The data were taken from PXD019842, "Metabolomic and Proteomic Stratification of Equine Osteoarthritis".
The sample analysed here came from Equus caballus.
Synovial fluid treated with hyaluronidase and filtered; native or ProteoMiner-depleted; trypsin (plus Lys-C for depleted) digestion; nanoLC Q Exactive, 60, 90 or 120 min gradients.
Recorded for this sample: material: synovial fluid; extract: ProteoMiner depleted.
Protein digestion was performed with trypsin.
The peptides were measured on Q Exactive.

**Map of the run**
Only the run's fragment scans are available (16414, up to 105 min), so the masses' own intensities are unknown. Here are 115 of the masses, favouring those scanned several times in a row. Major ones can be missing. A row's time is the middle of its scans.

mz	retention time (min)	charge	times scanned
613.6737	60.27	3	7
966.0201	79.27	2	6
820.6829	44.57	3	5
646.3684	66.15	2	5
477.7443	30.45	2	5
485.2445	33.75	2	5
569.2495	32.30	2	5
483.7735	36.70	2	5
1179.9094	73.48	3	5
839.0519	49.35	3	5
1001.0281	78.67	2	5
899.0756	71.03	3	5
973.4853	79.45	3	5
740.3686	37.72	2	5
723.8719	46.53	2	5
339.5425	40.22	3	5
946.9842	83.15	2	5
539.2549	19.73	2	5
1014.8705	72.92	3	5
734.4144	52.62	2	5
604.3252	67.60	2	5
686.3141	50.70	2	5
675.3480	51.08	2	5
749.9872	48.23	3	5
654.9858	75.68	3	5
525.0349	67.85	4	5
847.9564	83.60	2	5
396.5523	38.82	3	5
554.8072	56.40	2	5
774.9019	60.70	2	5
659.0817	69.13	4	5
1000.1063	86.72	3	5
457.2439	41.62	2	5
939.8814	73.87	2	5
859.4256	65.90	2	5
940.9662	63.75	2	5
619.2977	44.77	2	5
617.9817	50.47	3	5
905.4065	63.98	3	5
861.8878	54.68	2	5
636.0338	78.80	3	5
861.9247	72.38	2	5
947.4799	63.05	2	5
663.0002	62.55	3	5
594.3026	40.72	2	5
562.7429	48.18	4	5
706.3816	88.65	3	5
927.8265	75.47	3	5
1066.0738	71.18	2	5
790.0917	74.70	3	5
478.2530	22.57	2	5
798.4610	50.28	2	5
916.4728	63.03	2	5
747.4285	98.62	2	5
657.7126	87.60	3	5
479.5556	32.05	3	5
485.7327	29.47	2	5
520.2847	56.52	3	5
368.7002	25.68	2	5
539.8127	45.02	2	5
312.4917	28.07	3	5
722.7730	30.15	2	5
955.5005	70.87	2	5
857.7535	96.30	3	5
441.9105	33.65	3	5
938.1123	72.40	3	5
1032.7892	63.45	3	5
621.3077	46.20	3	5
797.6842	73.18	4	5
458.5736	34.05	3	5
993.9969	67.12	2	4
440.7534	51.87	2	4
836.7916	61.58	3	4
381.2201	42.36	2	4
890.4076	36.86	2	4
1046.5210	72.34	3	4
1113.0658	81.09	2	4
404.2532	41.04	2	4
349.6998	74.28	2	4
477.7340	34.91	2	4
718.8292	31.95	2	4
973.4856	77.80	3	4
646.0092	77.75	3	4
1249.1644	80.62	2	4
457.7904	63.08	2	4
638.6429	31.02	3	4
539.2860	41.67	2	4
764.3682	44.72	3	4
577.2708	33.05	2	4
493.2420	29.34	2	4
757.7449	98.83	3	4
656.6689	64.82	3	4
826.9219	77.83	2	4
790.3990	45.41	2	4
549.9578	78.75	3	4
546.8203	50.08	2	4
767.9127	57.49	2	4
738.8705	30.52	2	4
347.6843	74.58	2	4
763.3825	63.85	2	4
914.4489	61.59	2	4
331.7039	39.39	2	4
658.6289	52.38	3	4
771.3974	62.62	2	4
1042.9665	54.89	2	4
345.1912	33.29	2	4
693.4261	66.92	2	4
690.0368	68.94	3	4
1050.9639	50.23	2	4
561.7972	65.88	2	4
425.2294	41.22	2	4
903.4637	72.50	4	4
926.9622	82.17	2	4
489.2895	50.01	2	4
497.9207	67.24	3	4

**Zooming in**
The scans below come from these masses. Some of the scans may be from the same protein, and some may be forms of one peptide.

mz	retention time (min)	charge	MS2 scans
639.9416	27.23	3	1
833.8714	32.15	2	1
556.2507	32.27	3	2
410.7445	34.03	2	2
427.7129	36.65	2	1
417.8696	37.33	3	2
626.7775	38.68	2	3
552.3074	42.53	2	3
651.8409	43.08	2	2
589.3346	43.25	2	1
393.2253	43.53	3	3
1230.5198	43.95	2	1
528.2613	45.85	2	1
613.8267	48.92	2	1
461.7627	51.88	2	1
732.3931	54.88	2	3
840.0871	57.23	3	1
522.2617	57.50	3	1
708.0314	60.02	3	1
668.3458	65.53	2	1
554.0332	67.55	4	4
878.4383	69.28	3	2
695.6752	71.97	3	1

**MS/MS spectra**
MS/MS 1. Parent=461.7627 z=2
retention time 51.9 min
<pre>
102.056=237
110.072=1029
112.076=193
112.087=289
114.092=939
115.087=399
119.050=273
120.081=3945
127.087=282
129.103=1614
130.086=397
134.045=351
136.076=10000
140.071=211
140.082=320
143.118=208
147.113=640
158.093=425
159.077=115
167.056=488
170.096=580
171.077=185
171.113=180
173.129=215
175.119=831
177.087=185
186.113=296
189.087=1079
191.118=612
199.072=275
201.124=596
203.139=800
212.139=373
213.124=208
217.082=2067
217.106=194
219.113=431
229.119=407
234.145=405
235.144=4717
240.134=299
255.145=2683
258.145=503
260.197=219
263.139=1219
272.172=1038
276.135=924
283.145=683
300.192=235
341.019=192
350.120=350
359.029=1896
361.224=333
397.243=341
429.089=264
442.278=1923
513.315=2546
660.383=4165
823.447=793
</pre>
Fragment matches: y1 175.12; y2 272.17; y4 442.28; y5 513.32; y6 660.38; y7 823.45; b2 263.14; y1-17 158.09; y2-17 255.15; a2 235.14; GL-28 internal 143.12; GL internal 171.11; FA-28 internal 191.12; FA internal 219.11; FAG internal 276.14; imm R-17 112.09; imm F 120.08; imm Y 136.08
Sequence: VYFAGLPR
Estimated confidence: 0.99
Protein: Vitamin K-dependent protein S (PROS1, A0A3Q2HAN3)

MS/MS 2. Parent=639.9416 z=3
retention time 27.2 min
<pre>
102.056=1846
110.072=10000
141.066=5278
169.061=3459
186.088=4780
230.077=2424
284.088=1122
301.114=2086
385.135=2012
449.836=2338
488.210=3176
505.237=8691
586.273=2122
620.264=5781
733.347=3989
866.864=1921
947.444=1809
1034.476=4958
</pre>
Fragment matches: y4 505.24; y5 620.26; y6 733.35; y8 947.44; y9 1034.48; y10^2 586.27; y15^2 866.86; b2 186.09; b3 301.11; y4-17 488.21; b2-17 169.06; b3-17 284.09; ND internal 230.08; imm E 102.06; imm H 110.07
Sequence: ANDETSEHSDVIDSREN
Estimated confidence: 0.99
Protein: Secreted phosphoprotein 1 (SPP1, F7AYC1)

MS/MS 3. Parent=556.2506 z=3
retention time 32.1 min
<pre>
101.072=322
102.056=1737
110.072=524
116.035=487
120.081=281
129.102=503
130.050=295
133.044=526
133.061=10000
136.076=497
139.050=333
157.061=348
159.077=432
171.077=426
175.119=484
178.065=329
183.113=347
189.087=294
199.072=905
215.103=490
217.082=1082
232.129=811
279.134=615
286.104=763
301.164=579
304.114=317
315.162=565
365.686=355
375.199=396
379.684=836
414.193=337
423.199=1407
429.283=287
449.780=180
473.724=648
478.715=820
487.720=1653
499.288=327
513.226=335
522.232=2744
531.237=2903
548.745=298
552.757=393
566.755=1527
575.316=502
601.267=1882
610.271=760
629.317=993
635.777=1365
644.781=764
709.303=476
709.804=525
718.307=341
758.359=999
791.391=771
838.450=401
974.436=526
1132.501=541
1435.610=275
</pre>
Fragment matches: y1 133.06; y2 232.13; b5 629.32; b5^2 315.16; b6 758.36; b6^2 379.68; b7^2 423.20; b8 974.44; b8^2 487.72; b9^2 531.24; b10 1132.50; b10^2 566.76; b11^2 610.27; b13 1435.61; b13^2 718.31; y1-17 116.04; y2-17 215.10; b7-18^2 414.19; b8-18^2 478.72; b9-18^2 522.23; b11-18^2 601.27; b12-18^2 644.78; b13-18^2 709.30; SA internal 159.08; TS-18 internal 171.08; TS internal 189.09; ES-18 internal 199.07; ES internal 217.08; SES-18 internal 286.10; SES internal 304.11; imm E 102.06; imm H 110.07; imm F 120.08; b13-18^2+i 709.80
Sequence: FRTSHESESASSEVN
Estimated confidence: 0.99
Protein: Secreted phosphoprotein 1 (SPP1, F7AYC1)

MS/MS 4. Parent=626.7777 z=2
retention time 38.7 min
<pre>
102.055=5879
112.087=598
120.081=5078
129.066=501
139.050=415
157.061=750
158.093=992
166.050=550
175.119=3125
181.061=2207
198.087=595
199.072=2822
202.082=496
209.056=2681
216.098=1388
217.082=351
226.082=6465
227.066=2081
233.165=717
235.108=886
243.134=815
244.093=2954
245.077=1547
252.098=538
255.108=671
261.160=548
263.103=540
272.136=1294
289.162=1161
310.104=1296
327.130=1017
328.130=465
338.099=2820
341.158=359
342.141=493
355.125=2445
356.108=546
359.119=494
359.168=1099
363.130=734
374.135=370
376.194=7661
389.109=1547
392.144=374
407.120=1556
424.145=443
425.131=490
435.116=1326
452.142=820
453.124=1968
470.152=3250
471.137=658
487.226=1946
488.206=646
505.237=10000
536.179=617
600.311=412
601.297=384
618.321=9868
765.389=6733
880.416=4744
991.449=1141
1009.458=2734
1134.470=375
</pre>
Fragment matches: y1 175.12; y2 289.16; y3 376.19; y4 505.24; y5 618.32; y6 765.39; y7 880.42; y8 1009.46; b2 244.09; y1-17 158.09; y2-17 272.14; y3-17 359.17; y4-18 487.23; y4-17 488.21; y5-18 600.31; y5-17 601.30; y8-18 991.45; b2-18 226.08; b2-17 227.07; b3-18 355.13; b3-17 356.11; b4-18 470.15; b4-17 471.14; a1 102.06; a2 216.10; ES-18 internal 199.07; SN internal 202.08; ES internal 217.08; FL-28 internal 233.17; DF-28 internal 235.11; LE internal 243.13; ED internal 245.08; FL internal 261.16; DF internal 263.10; NED internal 359.12; EDF-18 internal 374.14; EDF internal 392.14; imm R-17 112.09; imm F 120.08
Sequence: ENEDFLESNR
Estimated confidence: 0.99
Protein: Ceruloplasmin (CP, F6PQ46)

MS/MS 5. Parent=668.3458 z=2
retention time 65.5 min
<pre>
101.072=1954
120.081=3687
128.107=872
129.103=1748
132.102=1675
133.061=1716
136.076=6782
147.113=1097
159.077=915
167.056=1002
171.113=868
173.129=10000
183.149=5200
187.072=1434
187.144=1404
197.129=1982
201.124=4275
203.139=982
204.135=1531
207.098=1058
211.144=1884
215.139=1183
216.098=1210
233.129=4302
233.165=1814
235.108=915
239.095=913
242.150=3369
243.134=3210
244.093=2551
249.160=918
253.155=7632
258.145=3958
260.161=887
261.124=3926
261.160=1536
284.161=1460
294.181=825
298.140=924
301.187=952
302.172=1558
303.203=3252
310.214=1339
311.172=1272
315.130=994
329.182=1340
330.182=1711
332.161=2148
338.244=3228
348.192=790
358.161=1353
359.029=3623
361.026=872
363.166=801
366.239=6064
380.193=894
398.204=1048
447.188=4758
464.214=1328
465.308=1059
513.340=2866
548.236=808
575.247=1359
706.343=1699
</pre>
Fragment matches: y1 132.10; y2 260.16; y6 706.34; b2 201.12; b3 258.15; b4 329.18; y2-18 242.15; y2-17 243.13; y3-17 358.16; b4-18 311.17; b5-18 398.20; a2 173.13; a4 301.19; GAS internal 216.10; SLT-18 internal 284.16; SLT internal 302.17; ADQ internal 315.13; PYA internal 332.16; PYAD internal 447.19; PYADQ internal 575.25; imm Q 101.07; imm Y 136.08
Sequence: SLGASLTPYADQL
Estimated confidence: 0.99
Protein: Apolipoprotein A-IV (APOA4, A0A5F5PEE6)

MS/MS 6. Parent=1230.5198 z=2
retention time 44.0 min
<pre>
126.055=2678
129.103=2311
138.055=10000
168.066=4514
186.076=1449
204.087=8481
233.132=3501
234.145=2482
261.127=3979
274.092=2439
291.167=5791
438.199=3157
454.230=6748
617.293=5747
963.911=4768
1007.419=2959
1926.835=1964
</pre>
Fragment matches: y2 234.15; y3 291.17; y4 454.23; y5 617.29; y17^2 963.91; y18^2 1007.42; b2 261.13; y1-18 129.10; a2 233.13; PPQD internal 438.20
Sequence: M[+15.9949]LADSPPQDHSC[+57.0215]C[+57.0215]SGALYYGSK
Estimated confidence: 0.90
Protein: Inter-alpha-trypsin inhibitor heavy chain 2 (ITIH2, F7DAF6)

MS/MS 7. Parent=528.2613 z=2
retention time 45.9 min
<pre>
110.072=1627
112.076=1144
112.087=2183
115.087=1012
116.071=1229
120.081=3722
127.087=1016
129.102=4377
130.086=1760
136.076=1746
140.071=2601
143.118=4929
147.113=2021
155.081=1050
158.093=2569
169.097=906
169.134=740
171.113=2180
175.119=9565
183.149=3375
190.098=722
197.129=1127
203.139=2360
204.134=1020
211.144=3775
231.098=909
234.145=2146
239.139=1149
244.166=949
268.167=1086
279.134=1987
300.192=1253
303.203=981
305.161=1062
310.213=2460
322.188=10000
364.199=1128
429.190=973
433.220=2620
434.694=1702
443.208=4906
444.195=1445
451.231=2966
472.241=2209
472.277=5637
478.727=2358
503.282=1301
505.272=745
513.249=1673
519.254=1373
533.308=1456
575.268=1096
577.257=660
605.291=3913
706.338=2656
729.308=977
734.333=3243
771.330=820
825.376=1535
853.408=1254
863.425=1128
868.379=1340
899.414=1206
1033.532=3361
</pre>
Fragment matches: y1 175.12; y2 322.19; y3 451.23; y7^2 443.21; y8^2 478.73; b2 171.11; b3 268.17; b6 605.29; b7 734.33; y1-17 158.09; y2-17 305.16; y3-18 433.22; y6-17 771.33; y7-17 868.38; y7-17^2 434.69; a2 143.12; a7 706.34; precursor-18^2 519.25; AP internal 169.10; PL-28 internal 183.15; PL internal 211.14; imm R-17 112.09; imm F 120.08
Sequence: VAPLSDEFR plus a sodium ion in place of a proton (+21.982 Da), site not determined
Estimated confidence: 0.90
Protein: Apolipoprotein A-I (APOA1, A0A3Q2KK07)

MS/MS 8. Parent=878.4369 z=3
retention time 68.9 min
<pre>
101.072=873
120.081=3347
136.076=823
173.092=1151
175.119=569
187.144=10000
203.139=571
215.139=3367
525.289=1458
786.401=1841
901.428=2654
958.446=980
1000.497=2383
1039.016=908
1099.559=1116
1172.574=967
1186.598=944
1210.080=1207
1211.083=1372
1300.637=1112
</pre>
Fragment matches: y1 175.12; y4 525.29; y6 786.40; y7 901.43; y8 1000.50; y9 1099.56; y10 1186.60; y20^2 1210.08; b2 215.14; b10 1172.57; b11 1300.64; a2 187.14; imm Q 101.07; imm F 120.08
Sequence: TILDDLRTEDQFSVVDFNHNVR
Estimated confidence: 0.90
Protein: Inter-alpha-trypsin inhibitor heavy chain 2 (ITIH2, F7DAF6)

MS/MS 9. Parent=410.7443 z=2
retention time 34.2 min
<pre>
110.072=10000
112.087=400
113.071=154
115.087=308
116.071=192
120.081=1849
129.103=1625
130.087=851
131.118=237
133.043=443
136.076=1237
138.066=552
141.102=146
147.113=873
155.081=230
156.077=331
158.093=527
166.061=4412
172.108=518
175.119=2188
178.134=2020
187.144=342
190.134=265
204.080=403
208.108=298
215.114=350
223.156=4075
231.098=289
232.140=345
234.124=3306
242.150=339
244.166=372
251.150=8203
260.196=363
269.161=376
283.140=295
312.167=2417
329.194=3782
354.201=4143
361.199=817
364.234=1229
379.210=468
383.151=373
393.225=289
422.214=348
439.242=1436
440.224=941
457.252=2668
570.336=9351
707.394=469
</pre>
Fragment matches: y1 175.12; y2 232.14; y3 329.19; y4 457.25; y5 570.34; y6 707.39; y6^2 354.20; b2 251.15; b3 364.23; y1-17 158.09; y2-17 215.11; y3-17 312.17; y4-18 439.24; y4-17 440.22; a2 223.16; PG internal 155.08; LQ internal 242.15; QPG internal 283.14; HLQ internal 379.21; imm H 110.07; imm R-17 112.09
Sequence: LHLQPGR
Estimated confidence: 0.99
Protein: Inter-alpha-trypsin inhibitor heavy chain 2 (ITIH2, F7DAF6)

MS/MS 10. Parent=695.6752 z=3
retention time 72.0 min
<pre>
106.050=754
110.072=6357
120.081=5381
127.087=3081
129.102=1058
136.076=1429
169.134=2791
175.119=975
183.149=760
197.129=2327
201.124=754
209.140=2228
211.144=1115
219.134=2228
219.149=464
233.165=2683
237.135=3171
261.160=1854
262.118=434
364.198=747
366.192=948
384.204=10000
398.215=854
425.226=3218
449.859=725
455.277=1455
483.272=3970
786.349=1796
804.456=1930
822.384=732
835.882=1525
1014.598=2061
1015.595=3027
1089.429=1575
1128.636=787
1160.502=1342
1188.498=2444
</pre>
Fragment matches: y1 106.05; y2 219.13; b3 384.20; b4 483.27; b14^2 786.35; b15^2 835.88; y2-18 201.12; b3-18 366.19; a2 219.15; a4 455.28; VP-28 internal 169.13; VP internal 197.13; VH-28 internal 209.14; VH internal 237.14; imm H 110.07; imm F 120.08
Sequence: FVHVPDTFDGHFDGVPVIS
Estimated confidence: 0.90
Protein: Inter-alpha-trypsin inhibitor heavy chain 2 (ITIH2, F7DAF6)

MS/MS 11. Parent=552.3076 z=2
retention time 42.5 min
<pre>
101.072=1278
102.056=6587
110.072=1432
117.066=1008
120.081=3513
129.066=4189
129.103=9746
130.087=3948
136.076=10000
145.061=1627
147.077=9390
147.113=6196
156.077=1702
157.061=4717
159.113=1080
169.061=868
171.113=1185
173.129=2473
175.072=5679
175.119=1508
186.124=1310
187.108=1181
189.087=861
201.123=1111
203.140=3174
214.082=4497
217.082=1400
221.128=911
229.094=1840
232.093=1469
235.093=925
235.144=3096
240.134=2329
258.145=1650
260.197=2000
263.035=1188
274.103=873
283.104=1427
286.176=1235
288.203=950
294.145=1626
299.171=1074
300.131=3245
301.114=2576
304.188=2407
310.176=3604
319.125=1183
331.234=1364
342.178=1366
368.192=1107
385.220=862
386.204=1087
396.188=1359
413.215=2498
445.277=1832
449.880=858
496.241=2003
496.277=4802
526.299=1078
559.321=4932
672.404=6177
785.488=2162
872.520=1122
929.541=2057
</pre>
Fragment matches: y1 147.11; y2 260.20; y3 331.23; y4 445.28; y5 559.32; y6 672.40; y7 785.49; y8 872.52; y9 929.54; b2 175.07; b3 232.09; b4 319.13; y1-18 129.10; y1-17 130.09; b2-18 157.06; b3-18 214.08; b4-18 301.11; a2 147.08; GSL-18 internal 240.13; GSL internal 258.15; NAI internal 299.17; NNA internal 300.13; LNN internal 342.18; LNNA internal 413.22
Sequence: SSGSLLNNAIK
Estimated confidence: 0.99
Protein: Alpha-2-macroglobulin (A2M, F6RI47)

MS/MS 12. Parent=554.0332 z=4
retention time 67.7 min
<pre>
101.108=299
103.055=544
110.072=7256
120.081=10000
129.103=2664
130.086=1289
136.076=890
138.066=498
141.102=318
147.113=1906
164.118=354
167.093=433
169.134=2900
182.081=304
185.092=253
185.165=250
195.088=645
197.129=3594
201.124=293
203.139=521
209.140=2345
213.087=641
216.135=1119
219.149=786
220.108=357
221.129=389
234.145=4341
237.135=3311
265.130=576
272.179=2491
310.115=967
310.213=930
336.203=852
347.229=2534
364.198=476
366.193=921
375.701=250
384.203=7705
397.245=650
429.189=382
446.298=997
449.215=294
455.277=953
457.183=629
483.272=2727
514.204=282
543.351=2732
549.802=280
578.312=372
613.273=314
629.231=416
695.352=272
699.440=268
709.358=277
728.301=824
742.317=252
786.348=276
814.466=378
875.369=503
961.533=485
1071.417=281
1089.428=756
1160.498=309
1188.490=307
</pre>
Relative to scan 10, this peptide measures about 128.10 Da heavier. The peaks in common include scan 10's b3, b4 and b14^2. Moved by the same mass: scan 10's y1 to 234.15 (y2 here), y2 to 347.23 (y3 here).
Fragment matches: y1 147.11; y2 234.15; y3 347.23; y4 446.30; y5 543.35; y5^2 272.18; y7 699.44; y8 814.47; y9 961.53; y10^2 549.80; y11^2 578.31; y13^2 709.36; b3 384.20; b4 483.27; b6 695.35; b14^2 786.35; y1-18 129.10; y1-17 130.09; y2-18 216.14; b3-18 366.19; a2 219.15; a4 455.28; GH-28 internal 167.09; VP-28 internal 169.13; PD-28 internal 185.09; GH internal 195.09; VP internal 197.13; IS internal 201.12; VH-28 internal 209.14; PD internal 213.09; VH internal 237.14; DGH internal 310.12; PVI internal 310.21; VHV internal 336.20; PVIS internal 397.25; HVPD internal 449.22; FDGH internal 457.18; imm K 101.11; imm H 110.07; imm F 120.08
Sequence: FVHVPDTFDGHFDGVPVISK
Estimated confidence: 0.99
Protein: Inter-alpha-trypsin inhibitor heavy chain 2 (ITIH2, F7DAF6)

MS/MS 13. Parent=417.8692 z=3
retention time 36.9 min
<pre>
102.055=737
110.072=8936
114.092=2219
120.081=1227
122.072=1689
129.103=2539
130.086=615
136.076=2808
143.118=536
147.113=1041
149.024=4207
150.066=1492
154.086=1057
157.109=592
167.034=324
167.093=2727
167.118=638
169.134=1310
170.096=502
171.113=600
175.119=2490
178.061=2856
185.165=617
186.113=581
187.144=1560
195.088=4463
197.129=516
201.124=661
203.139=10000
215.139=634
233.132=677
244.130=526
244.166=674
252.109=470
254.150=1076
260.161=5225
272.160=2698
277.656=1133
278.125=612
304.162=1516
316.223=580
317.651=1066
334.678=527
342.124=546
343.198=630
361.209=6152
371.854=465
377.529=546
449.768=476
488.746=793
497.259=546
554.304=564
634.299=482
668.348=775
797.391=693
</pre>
Fragment matches: y1 175.12; y2 304.16; y4 554.30; y4^2 277.66; y5 668.35; y5^2 334.68; y6 797.39; b2 195.09; b3 342.12; y1-18 157.11; b3-64 278.13; b6-64 634.30; a2 167.09; imm E 102.06; imm H 110.07
Sequence: GHM[+15.9949]LENHIER
Estimated confidence: 0.99
Protein: Inter-alpha-trypsin inhibitor heavy chain H1 (ITIH1, A0A9L0S1S1)

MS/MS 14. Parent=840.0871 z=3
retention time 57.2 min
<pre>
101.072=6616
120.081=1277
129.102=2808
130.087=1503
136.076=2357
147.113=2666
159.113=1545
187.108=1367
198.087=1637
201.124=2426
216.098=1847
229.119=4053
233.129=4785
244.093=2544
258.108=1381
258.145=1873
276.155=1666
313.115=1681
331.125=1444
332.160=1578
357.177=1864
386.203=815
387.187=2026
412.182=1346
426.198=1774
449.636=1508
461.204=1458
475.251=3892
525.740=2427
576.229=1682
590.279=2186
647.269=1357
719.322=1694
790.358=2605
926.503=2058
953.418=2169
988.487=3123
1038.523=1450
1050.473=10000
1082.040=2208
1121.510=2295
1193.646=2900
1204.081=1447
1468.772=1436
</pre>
Fragment matches: y1 147.11; y2 276.16; y4 475.25; y5 590.28; y6 719.32; y7 790.36; y8 953.42; y9 1050.47; y9^2 525.74; y10 1121.51; y17^2 988.49; b2 229.12; b3 357.18; b13 1468.77; y1-18 129.10; y1-17 130.09; y2-18 258.15; y3-18 386.20; y3-17 387.19; b4-18 426.20; a2 201.12; SV-28 internal 159.11; SV internal 187.11; QS-18 internal 198.09; QS internal 216.10; DQ internal 244.09; EQ internal 258.11; DQS-18 internal 313.12; DQS internal 331.13; APY internal 332.16; PYAE internal 461.20; PYAED internal 576.23; PYAEDA internal 647.27; imm Q 101.07; imm Y 136.08
Sequence: IDQSVEQLRSQLAPYAEDAQEK
Estimated confidence: 0.99
Protein: Apolipoprotein A-IV (APOA4, A0A5F5PEE6)

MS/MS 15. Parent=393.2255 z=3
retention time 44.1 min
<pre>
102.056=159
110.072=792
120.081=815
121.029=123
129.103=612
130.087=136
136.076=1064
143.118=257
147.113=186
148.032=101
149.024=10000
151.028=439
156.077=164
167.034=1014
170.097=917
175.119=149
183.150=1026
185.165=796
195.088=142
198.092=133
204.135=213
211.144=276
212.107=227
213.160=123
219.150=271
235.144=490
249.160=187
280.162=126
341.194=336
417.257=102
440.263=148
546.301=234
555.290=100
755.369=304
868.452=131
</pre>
Fragment matches: y1 147.11; y2 204.14; y3 341.19; y4 440.26; y5 555.29; y7 755.37; y8 868.45; b2 213.16; y1-18 129.10; y1-17 130.09; a2 185.17; imm E 102.06; imm H 110.07
Sequence: LVPLAEDVHGK
Estimated confidence: 0.90
Protein: Apolipoprotein A-IV (APOA4, A0A5F5PEE6)

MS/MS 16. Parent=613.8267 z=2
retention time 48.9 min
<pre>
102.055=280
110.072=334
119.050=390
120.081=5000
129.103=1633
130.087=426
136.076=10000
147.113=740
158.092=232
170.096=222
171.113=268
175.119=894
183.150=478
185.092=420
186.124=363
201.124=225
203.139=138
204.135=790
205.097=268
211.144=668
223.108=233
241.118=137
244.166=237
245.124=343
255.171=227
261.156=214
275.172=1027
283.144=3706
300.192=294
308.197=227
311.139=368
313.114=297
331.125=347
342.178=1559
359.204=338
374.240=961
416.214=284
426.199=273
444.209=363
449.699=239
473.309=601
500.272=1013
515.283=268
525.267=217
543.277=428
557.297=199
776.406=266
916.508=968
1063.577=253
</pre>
Fragment matches: y1 147.11; y2 204.14; y3 275.17; y4 374.24; y5 473.31; y10 916.51; y11 1063.58; b2 311.14; y1-18 129.10; y1-17 130.09; y2-18 186.12; a2 283.14; VA internal 171.11; FG internal 205.10; GGSE internal 331.13; imm E 102.06; imm F 120.08; imm Y 136.08
Sequence: YFGGSEIVVAGK
Estimated confidence: 0.99
Protein: Inter-alpha-trypsin inhibitor heavy chain 2 (ITIH2, F7DAF6)

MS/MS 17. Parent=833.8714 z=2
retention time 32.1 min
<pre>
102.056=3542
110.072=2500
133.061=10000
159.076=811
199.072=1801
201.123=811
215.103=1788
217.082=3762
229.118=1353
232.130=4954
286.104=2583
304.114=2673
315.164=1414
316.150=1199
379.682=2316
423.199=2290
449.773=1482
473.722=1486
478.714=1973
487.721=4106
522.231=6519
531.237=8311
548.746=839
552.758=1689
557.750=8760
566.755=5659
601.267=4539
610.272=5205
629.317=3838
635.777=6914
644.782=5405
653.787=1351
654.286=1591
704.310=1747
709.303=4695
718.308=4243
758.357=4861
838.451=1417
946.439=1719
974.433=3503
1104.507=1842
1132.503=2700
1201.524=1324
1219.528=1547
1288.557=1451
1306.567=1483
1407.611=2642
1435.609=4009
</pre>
The same neutral mass as scan 3, in a different charge state and at about the same time. Shared peaks include that scan's b9^2, b10, b10^2, b11^2, b13, b13^2, y1 and y2.
Fragment matches: y1 133.06; y2 232.13; b5 629.32; b6 758.36; b7^2 423.20; b8 974.43; b8^2 487.72; b9^2 531.24; b10 1132.50; b10^2 566.76; b11 1219.53; b11^2 610.27; b12 1306.57; b12^2 653.79; b13 1435.61; b13^2 718.31; y2-17 215.10; b8-18^2 478.71; b9-18^2 522.23; b10-18^2 557.75; b11-18 1201.52; b11-18^2 601.27; b12-18 1288.56; b12-18^2 644.78; b13-18^2 709.30; a8 946.44; a10 1104.51; a13 1407.61; SA internal 159.08; ES-18 internal 199.07; EV-28 internal 201.12; ES internal 217.08; EV internal 229.12; SES-18 internal 286.10; SES internal 304.11; SEV internal 316.15; imm E 102.06; imm H 110.07; b12^2+i 654.29
Sequence: FRTSHESESASSEVN
Estimated confidence: 0.99
Protein: Secreted phosphoprotein 1 (SPP1, F7AYC1)

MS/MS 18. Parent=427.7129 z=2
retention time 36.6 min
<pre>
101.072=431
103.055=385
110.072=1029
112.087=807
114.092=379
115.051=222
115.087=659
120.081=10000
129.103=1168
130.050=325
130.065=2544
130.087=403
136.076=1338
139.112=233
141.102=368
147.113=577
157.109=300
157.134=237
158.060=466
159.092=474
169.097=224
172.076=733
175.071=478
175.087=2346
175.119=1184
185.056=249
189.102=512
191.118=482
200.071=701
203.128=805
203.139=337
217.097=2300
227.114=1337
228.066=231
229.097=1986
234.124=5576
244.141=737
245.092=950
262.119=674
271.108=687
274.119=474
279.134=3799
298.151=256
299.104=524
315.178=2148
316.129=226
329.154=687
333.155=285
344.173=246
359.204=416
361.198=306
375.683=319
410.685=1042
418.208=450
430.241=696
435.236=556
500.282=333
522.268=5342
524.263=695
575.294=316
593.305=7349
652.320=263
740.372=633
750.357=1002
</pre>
Fragment matches: y2 279.13; y3 435.24; y4 522.27; y5 593.31; y6 740.37; b2 262.12; b3 333.16; y3-17 418.21; y5-18 575.29; b2-17 245.09; b3-17 316.13; a2 234.12; SR internal 244.14; ASR internal 315.18; imm R-17 112.09; imm F 120.08; imm Y 136.08
Sequence: NFASRPY
Estimated confidence: 0.98
Protein: Ceruloplasmin (CP, F6PQ46)

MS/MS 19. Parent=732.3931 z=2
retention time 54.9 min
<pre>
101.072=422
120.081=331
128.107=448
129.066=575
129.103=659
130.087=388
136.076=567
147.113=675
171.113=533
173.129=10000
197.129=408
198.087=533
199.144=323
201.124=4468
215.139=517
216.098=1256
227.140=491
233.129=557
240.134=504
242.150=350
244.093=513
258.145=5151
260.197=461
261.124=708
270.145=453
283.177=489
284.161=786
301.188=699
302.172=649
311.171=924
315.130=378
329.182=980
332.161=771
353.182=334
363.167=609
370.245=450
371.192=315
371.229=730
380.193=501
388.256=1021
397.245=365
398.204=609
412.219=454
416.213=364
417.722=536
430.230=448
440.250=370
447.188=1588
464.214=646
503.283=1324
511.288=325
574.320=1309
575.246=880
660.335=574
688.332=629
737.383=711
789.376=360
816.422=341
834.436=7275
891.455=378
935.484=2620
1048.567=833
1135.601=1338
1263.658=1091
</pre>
Relative to scan 5, this peptide measures about 128.09 Da heavier. Recurring here: that scan's b2, b3 and b4. Shifted by that mass: that scan's y1 to 260.20 (y2 here), y2 to 388.26 (y3 here), y6 to 834.44 (y7 here).
Fragment matches: y1 147.11; y2 260.20; y3 388.26; y4 503.28; y5 574.32; y6 737.38; y7 834.44; y7^2 417.72; y8 935.48; y9 1048.57; y10 1135.60; y12 1263.66; b2 201.12; b3 258.15; b4 329.18; b5 416.21; y1-18 129.10; y1-17 130.09; y3-18 370.25; y3-17 371.23; y7-18 816.42; b3-18 240.13; b4-18 311.17; b5-18 398.20; b6-18 511.29; a2 173.13; a4 301.19; GA internal 129.07; LG internal 171.11; LT-18 internal 197.13; GAS-18 internal 198.09; LT internal 215.14; GAS internal 216.10; PY-28 internal 233.13; QL internal 242.15; DQ internal 244.09; PY internal 261.12; SLT-18 internal 284.16; SLT internal 302.17; ADQ internal 315.13; PYA internal 332.16; PYAD internal 447.19; PYADQ internal 575.25; PYADQL internal 688.33; imm Q 101.07; imm Y 136.08
Sequence: SLGASLTPYADQLK
Estimated confidence: 0.99
Protein: Apolipoprotein A-IV (APOA4, A0A5F5PEE6)

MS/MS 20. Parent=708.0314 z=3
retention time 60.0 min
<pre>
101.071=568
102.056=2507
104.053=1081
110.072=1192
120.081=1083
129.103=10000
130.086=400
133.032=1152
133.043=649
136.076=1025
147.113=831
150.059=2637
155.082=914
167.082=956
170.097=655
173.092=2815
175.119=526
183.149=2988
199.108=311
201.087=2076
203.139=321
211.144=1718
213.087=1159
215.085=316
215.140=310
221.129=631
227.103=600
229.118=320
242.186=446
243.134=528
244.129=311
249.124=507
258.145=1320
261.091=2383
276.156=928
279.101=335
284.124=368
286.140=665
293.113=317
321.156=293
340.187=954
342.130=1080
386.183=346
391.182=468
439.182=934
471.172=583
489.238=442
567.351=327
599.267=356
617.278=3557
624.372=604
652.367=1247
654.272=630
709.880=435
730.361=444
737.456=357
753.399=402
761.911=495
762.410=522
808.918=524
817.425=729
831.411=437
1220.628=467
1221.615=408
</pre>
Fragment matches: y1 150.06; y2 279.10; y4 489.24; b3 286.14; b6 624.37; b7 737.46; b12^2 652.37; b13^2 709.88; b14^2 753.40; b15^2 817.43; y2-18 261.09; b4-17^2 199.11; b15-17^2 808.92; a3 258.15; PLE internal 340.19; PED internal 342.13; PPED internal 439.18; PIIDK internal 567.35; PPEDSQ internal 654.27; imm Q 101.07; imm E 102.06; imm M 104.05
Sequence: DGLKPIIDKPPEDSQPLEM
Estimated confidence: 0.99
Protein: Inter-alpha-trypsin inhibitor heavy chain H1 (ITIH1, A0A9L0S1S1)

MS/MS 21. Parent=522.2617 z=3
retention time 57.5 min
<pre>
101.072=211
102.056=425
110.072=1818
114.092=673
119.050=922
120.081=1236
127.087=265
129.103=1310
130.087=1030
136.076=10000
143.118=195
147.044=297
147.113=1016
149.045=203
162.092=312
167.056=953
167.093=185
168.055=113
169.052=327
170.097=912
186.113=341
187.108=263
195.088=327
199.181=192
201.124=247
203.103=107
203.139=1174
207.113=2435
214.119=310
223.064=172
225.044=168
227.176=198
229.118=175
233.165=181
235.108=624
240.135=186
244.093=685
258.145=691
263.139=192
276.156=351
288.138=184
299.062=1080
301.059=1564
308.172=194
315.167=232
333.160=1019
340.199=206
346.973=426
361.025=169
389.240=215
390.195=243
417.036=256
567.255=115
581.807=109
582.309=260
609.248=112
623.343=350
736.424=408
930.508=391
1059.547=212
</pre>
Fragment matches: y1 147.11; y2 276.16; y3 389.24; y5 623.34; y6 736.42; y8 930.51; y9 1059.55; b2 235.11; y1-18 129.10; y1-17 130.09; y2-18 258.15; a2 207.11; GH-28 internal 167.09; GH internal 195.09; LS internal 201.12; VE internal 229.12; AGD internal 244.09; GHL internal 308.17; imm E 102.06; imm H 110.07; imm F 120.08; imm Y 136.08
Sequence: YAGDVEGHLSFLEK
Estimated confidence: 0.99
Protein: Apolipoprotein A-IV (APOA4, A0A5F5PEE6)

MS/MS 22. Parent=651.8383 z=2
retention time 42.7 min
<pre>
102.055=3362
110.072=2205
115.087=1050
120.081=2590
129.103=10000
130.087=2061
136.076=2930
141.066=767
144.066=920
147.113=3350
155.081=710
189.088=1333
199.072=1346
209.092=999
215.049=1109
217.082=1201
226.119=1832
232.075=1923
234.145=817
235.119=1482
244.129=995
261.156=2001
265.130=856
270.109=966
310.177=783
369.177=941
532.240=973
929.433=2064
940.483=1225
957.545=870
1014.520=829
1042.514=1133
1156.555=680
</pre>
Fragment matches: y1 147.11; y2 261.16; y8 957.55; b2 217.08; b8 929.43; b9 1042.51; b10 1156.56; y1-18 129.10; y1-17 130.09; y2-17 244.13; b2-18 199.07; a2 189.09; a9 1014.52; imm E 102.06
Sequence: DTEGLRQELNK
Estimated confidence: 0.90
Protein: Apolipoprotein A-I (APOA1, A0A9L0RR06)

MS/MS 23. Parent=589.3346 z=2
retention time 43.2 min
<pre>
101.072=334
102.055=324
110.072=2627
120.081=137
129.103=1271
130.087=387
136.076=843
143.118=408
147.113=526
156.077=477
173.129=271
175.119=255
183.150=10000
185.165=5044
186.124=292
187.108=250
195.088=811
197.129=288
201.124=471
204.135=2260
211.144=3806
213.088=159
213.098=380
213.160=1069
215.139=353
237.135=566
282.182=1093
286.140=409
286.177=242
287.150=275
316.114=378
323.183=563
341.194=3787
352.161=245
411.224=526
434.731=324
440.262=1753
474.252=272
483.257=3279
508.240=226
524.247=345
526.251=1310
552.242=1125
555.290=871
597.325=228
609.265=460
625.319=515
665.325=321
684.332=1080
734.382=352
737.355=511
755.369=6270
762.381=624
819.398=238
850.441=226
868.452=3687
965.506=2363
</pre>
The same neutral mass as scan 15, at another charge. Recurring here: scan 15's b2, y1, y2, y3, y4, y5, y7 and y8.
Fragment matches: y1 147.11; y2 204.14; y3 341.19; y4 440.26; y5 555.29; y6 684.33; y7 755.37; y8 868.45; y8^2 434.73; y9 965.51; y9^2 483.26; b2 213.16; y1-18 129.10; y1-17 130.09; y2-18 186.12; y2-17 187.11; y3-18 323.18; y7-18 737.36; y8-18 850.44; y9-18^2 474.25; a2 185.17; PL-28 internal 183.15; HG internal 195.09; VP internal 197.13; PL internal 211.14; VH internal 237.14; PLA internal 282.18; AED internal 316.11; DVH internal 352.16; PLAE internal 411.22; PLAED internal 526.25; PLAEDV internal 625.32; imm E 102.06; imm H 110.07
Sequence: LVPLAEDVHGK
Estimated confidence: 0.99
Protein: Apolipoprotein A-IV (APOA4, A0A5F5PEE6)

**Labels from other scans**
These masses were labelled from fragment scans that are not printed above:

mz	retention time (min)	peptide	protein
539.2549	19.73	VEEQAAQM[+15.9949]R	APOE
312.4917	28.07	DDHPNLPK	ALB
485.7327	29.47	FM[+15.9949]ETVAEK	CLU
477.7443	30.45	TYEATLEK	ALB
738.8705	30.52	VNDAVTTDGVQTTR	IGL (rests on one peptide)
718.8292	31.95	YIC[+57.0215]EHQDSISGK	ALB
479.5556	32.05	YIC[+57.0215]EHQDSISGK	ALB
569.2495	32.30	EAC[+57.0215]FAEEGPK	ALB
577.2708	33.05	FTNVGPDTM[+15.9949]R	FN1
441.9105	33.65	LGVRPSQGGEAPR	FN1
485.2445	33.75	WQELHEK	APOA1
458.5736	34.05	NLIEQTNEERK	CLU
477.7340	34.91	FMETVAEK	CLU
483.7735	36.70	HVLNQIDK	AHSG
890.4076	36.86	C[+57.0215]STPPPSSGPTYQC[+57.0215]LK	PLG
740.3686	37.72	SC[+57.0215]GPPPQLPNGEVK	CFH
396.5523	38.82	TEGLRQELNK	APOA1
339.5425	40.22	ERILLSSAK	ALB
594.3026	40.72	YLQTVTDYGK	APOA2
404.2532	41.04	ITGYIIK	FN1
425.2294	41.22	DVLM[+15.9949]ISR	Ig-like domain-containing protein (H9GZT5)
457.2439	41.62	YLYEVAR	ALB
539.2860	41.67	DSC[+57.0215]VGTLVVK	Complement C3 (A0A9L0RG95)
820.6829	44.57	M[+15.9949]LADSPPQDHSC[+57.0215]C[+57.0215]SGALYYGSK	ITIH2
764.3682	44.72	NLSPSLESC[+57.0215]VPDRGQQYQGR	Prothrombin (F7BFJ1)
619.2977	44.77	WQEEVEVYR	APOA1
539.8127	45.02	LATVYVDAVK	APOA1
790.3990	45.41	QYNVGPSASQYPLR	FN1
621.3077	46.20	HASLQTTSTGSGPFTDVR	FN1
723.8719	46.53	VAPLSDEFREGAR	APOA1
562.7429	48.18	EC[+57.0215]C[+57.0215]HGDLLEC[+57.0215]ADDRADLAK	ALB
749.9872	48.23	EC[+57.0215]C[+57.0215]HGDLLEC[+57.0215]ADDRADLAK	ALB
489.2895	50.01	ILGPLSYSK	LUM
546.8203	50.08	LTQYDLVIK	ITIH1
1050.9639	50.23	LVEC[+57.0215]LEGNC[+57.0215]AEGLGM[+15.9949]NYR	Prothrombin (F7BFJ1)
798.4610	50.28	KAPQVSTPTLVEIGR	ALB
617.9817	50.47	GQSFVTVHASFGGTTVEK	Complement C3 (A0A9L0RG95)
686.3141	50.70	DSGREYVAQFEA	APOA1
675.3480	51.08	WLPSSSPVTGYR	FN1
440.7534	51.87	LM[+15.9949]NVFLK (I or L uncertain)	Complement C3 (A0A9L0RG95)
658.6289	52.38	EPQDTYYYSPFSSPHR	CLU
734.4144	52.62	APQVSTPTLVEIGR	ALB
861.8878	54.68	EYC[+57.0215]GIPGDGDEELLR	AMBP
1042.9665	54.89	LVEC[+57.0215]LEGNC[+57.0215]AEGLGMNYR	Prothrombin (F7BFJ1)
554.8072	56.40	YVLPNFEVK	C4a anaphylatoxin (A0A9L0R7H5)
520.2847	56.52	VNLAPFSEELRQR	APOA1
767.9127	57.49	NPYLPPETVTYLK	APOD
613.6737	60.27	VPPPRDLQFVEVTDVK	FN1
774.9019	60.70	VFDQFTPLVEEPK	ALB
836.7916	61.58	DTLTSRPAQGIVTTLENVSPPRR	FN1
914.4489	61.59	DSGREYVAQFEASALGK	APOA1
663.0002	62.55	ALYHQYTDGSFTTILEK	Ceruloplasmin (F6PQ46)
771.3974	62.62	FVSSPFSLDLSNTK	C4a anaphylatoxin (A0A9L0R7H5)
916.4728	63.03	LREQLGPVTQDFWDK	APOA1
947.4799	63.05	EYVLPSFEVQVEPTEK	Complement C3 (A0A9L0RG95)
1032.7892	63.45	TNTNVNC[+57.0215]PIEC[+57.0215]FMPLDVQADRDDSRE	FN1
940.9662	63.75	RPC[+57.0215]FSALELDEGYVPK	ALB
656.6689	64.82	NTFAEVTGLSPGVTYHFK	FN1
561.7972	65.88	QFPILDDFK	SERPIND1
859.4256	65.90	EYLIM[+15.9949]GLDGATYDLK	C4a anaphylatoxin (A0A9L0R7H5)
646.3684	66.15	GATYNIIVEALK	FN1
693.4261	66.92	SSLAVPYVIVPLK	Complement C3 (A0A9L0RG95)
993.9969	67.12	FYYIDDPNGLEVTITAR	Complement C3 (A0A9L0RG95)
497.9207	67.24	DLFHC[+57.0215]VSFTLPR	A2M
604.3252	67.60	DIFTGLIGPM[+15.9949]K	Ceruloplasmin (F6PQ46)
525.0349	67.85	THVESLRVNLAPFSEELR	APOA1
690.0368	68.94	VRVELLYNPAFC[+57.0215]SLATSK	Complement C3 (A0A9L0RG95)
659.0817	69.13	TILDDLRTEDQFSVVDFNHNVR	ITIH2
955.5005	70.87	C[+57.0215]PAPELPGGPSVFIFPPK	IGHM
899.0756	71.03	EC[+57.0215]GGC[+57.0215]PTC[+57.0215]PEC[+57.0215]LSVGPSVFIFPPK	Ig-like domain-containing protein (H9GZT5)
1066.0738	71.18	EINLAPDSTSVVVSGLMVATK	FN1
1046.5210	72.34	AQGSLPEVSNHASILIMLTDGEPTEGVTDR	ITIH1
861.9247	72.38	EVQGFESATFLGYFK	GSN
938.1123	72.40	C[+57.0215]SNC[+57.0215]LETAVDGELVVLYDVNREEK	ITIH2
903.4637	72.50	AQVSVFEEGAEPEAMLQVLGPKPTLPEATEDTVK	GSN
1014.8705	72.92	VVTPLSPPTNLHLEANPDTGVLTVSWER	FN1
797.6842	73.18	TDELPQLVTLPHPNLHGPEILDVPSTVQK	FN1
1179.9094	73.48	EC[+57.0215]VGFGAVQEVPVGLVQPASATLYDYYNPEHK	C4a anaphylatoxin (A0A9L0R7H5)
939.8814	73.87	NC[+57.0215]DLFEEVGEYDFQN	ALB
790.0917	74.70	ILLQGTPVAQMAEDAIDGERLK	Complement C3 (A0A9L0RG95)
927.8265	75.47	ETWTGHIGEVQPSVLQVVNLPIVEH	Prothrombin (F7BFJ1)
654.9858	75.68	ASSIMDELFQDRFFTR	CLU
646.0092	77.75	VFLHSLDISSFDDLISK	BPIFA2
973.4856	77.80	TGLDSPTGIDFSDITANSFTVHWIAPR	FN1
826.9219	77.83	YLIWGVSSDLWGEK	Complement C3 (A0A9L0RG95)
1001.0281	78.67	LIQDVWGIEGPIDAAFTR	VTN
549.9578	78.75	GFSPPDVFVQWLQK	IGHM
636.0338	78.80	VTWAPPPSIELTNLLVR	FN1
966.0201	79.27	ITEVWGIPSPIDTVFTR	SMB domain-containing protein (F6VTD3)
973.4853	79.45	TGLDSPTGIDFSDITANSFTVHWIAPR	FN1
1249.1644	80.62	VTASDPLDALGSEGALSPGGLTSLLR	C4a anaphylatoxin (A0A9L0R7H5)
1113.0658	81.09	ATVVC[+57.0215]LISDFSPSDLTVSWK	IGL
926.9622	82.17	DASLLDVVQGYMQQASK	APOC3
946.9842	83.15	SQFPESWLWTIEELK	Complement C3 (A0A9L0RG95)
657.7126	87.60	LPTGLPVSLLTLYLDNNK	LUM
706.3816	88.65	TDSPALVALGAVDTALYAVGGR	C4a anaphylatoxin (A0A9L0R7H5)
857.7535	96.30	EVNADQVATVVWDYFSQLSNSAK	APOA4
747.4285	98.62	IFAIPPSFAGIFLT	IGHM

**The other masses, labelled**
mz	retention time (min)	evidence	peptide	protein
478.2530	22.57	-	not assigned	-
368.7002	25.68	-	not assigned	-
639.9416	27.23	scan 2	ANDETSEHSDVIDSREN	SPP1
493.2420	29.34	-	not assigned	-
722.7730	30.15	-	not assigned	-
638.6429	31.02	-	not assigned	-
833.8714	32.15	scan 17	FRTSHESESASSEVN	SPP1
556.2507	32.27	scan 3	FRTSHESESASSEVN	SPP1
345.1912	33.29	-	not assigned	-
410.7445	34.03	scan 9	LHLQPGR	ITIH2
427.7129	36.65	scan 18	NFASRPY	Ceruloplasmin (F6PQ46)
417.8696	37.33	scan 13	GHM[+15.9949]LENHIER	ITIH1
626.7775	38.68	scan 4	ENEDFLESNR	Ceruloplasmin (F6PQ46)
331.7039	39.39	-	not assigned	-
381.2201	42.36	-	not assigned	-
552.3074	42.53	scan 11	SSGSLLNNAIK	A2M
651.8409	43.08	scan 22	DTEGLRQELNK	APOA1
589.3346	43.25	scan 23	LVPLAEDVHGK	APOA4
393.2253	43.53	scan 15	LVPLAEDVHGK	APOA4
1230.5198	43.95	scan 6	M[+15.9949]LADSPPQDHSC[+57.0215]C[+57.0215]SGALYYGSK	ITIH2
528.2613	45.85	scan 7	VAPLSDEFR + a sodium ion in place of a proton (+21.982 Da) (site open)	APOA1
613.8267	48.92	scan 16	YFGGSEIVVAGK	ITIH2
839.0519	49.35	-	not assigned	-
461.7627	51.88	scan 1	VYFAGLPR	PROS1
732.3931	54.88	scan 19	SLGASLTPYADQLK	APOA4
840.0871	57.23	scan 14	IDQSVEQLRSQLAPYAEDAQEK	APOA4
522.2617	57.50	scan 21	YAGDVEGHLSFLEK	APOA4
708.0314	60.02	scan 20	DGLKPIIDKPPEDSQPLEM	ITIH1
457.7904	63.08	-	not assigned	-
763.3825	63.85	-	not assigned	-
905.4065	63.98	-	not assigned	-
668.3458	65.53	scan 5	SLGASLTPYADQL	APOA4
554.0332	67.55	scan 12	FVHVPDTFDGHFDGVPVISK	ITIH2
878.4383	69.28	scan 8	TILDDLRTEDQFSVVDFNHNVR	ITIH2
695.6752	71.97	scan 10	FVHVPDTFDGHFDGVPVIS	ITIH2
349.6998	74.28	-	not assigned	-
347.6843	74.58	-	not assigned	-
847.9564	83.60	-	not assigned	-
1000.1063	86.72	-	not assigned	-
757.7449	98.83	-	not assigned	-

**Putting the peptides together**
- Scans 2, 3 and 17: 2 peptides of Secreted phosphoprotein 1 (SPP1, F7AYC1). These scans cover residues 249-265 and 299-313 of its 313 residues.
- Scans 4 and 18: 2 peptides of Ceruloplasmin (CP, F6PQ46). These scans cover residues 110-116 and 248-257 of its 1066 residues.
- Scans 5, 14, 15, 19, 21 and 23: 5 peptides of Apolipoprotein A-IV (APOA4, A0A5F5PEE6). These scans cover residues 174-187, 212-233, 267-277 and 332-345 of its 381 residues.
- Scans 6, 8, 9, 10, 12 and 16: 6 peptides of Inter-alpha-trypsin inhibitor heavy chain 2 (ITIH2, F7DAF6). These scans cover residues 198-204, 223-242, 335-356, 521-532 and 639-660 of its 946 residues.
- Scans 13 and 20: 2 peptides of Inter-alpha-trypsin inhibitor heavy chain H1 (ITIH1, A0A9L0S1S1). These scans cover residues 554-563 and 617-635 of its 908 residues.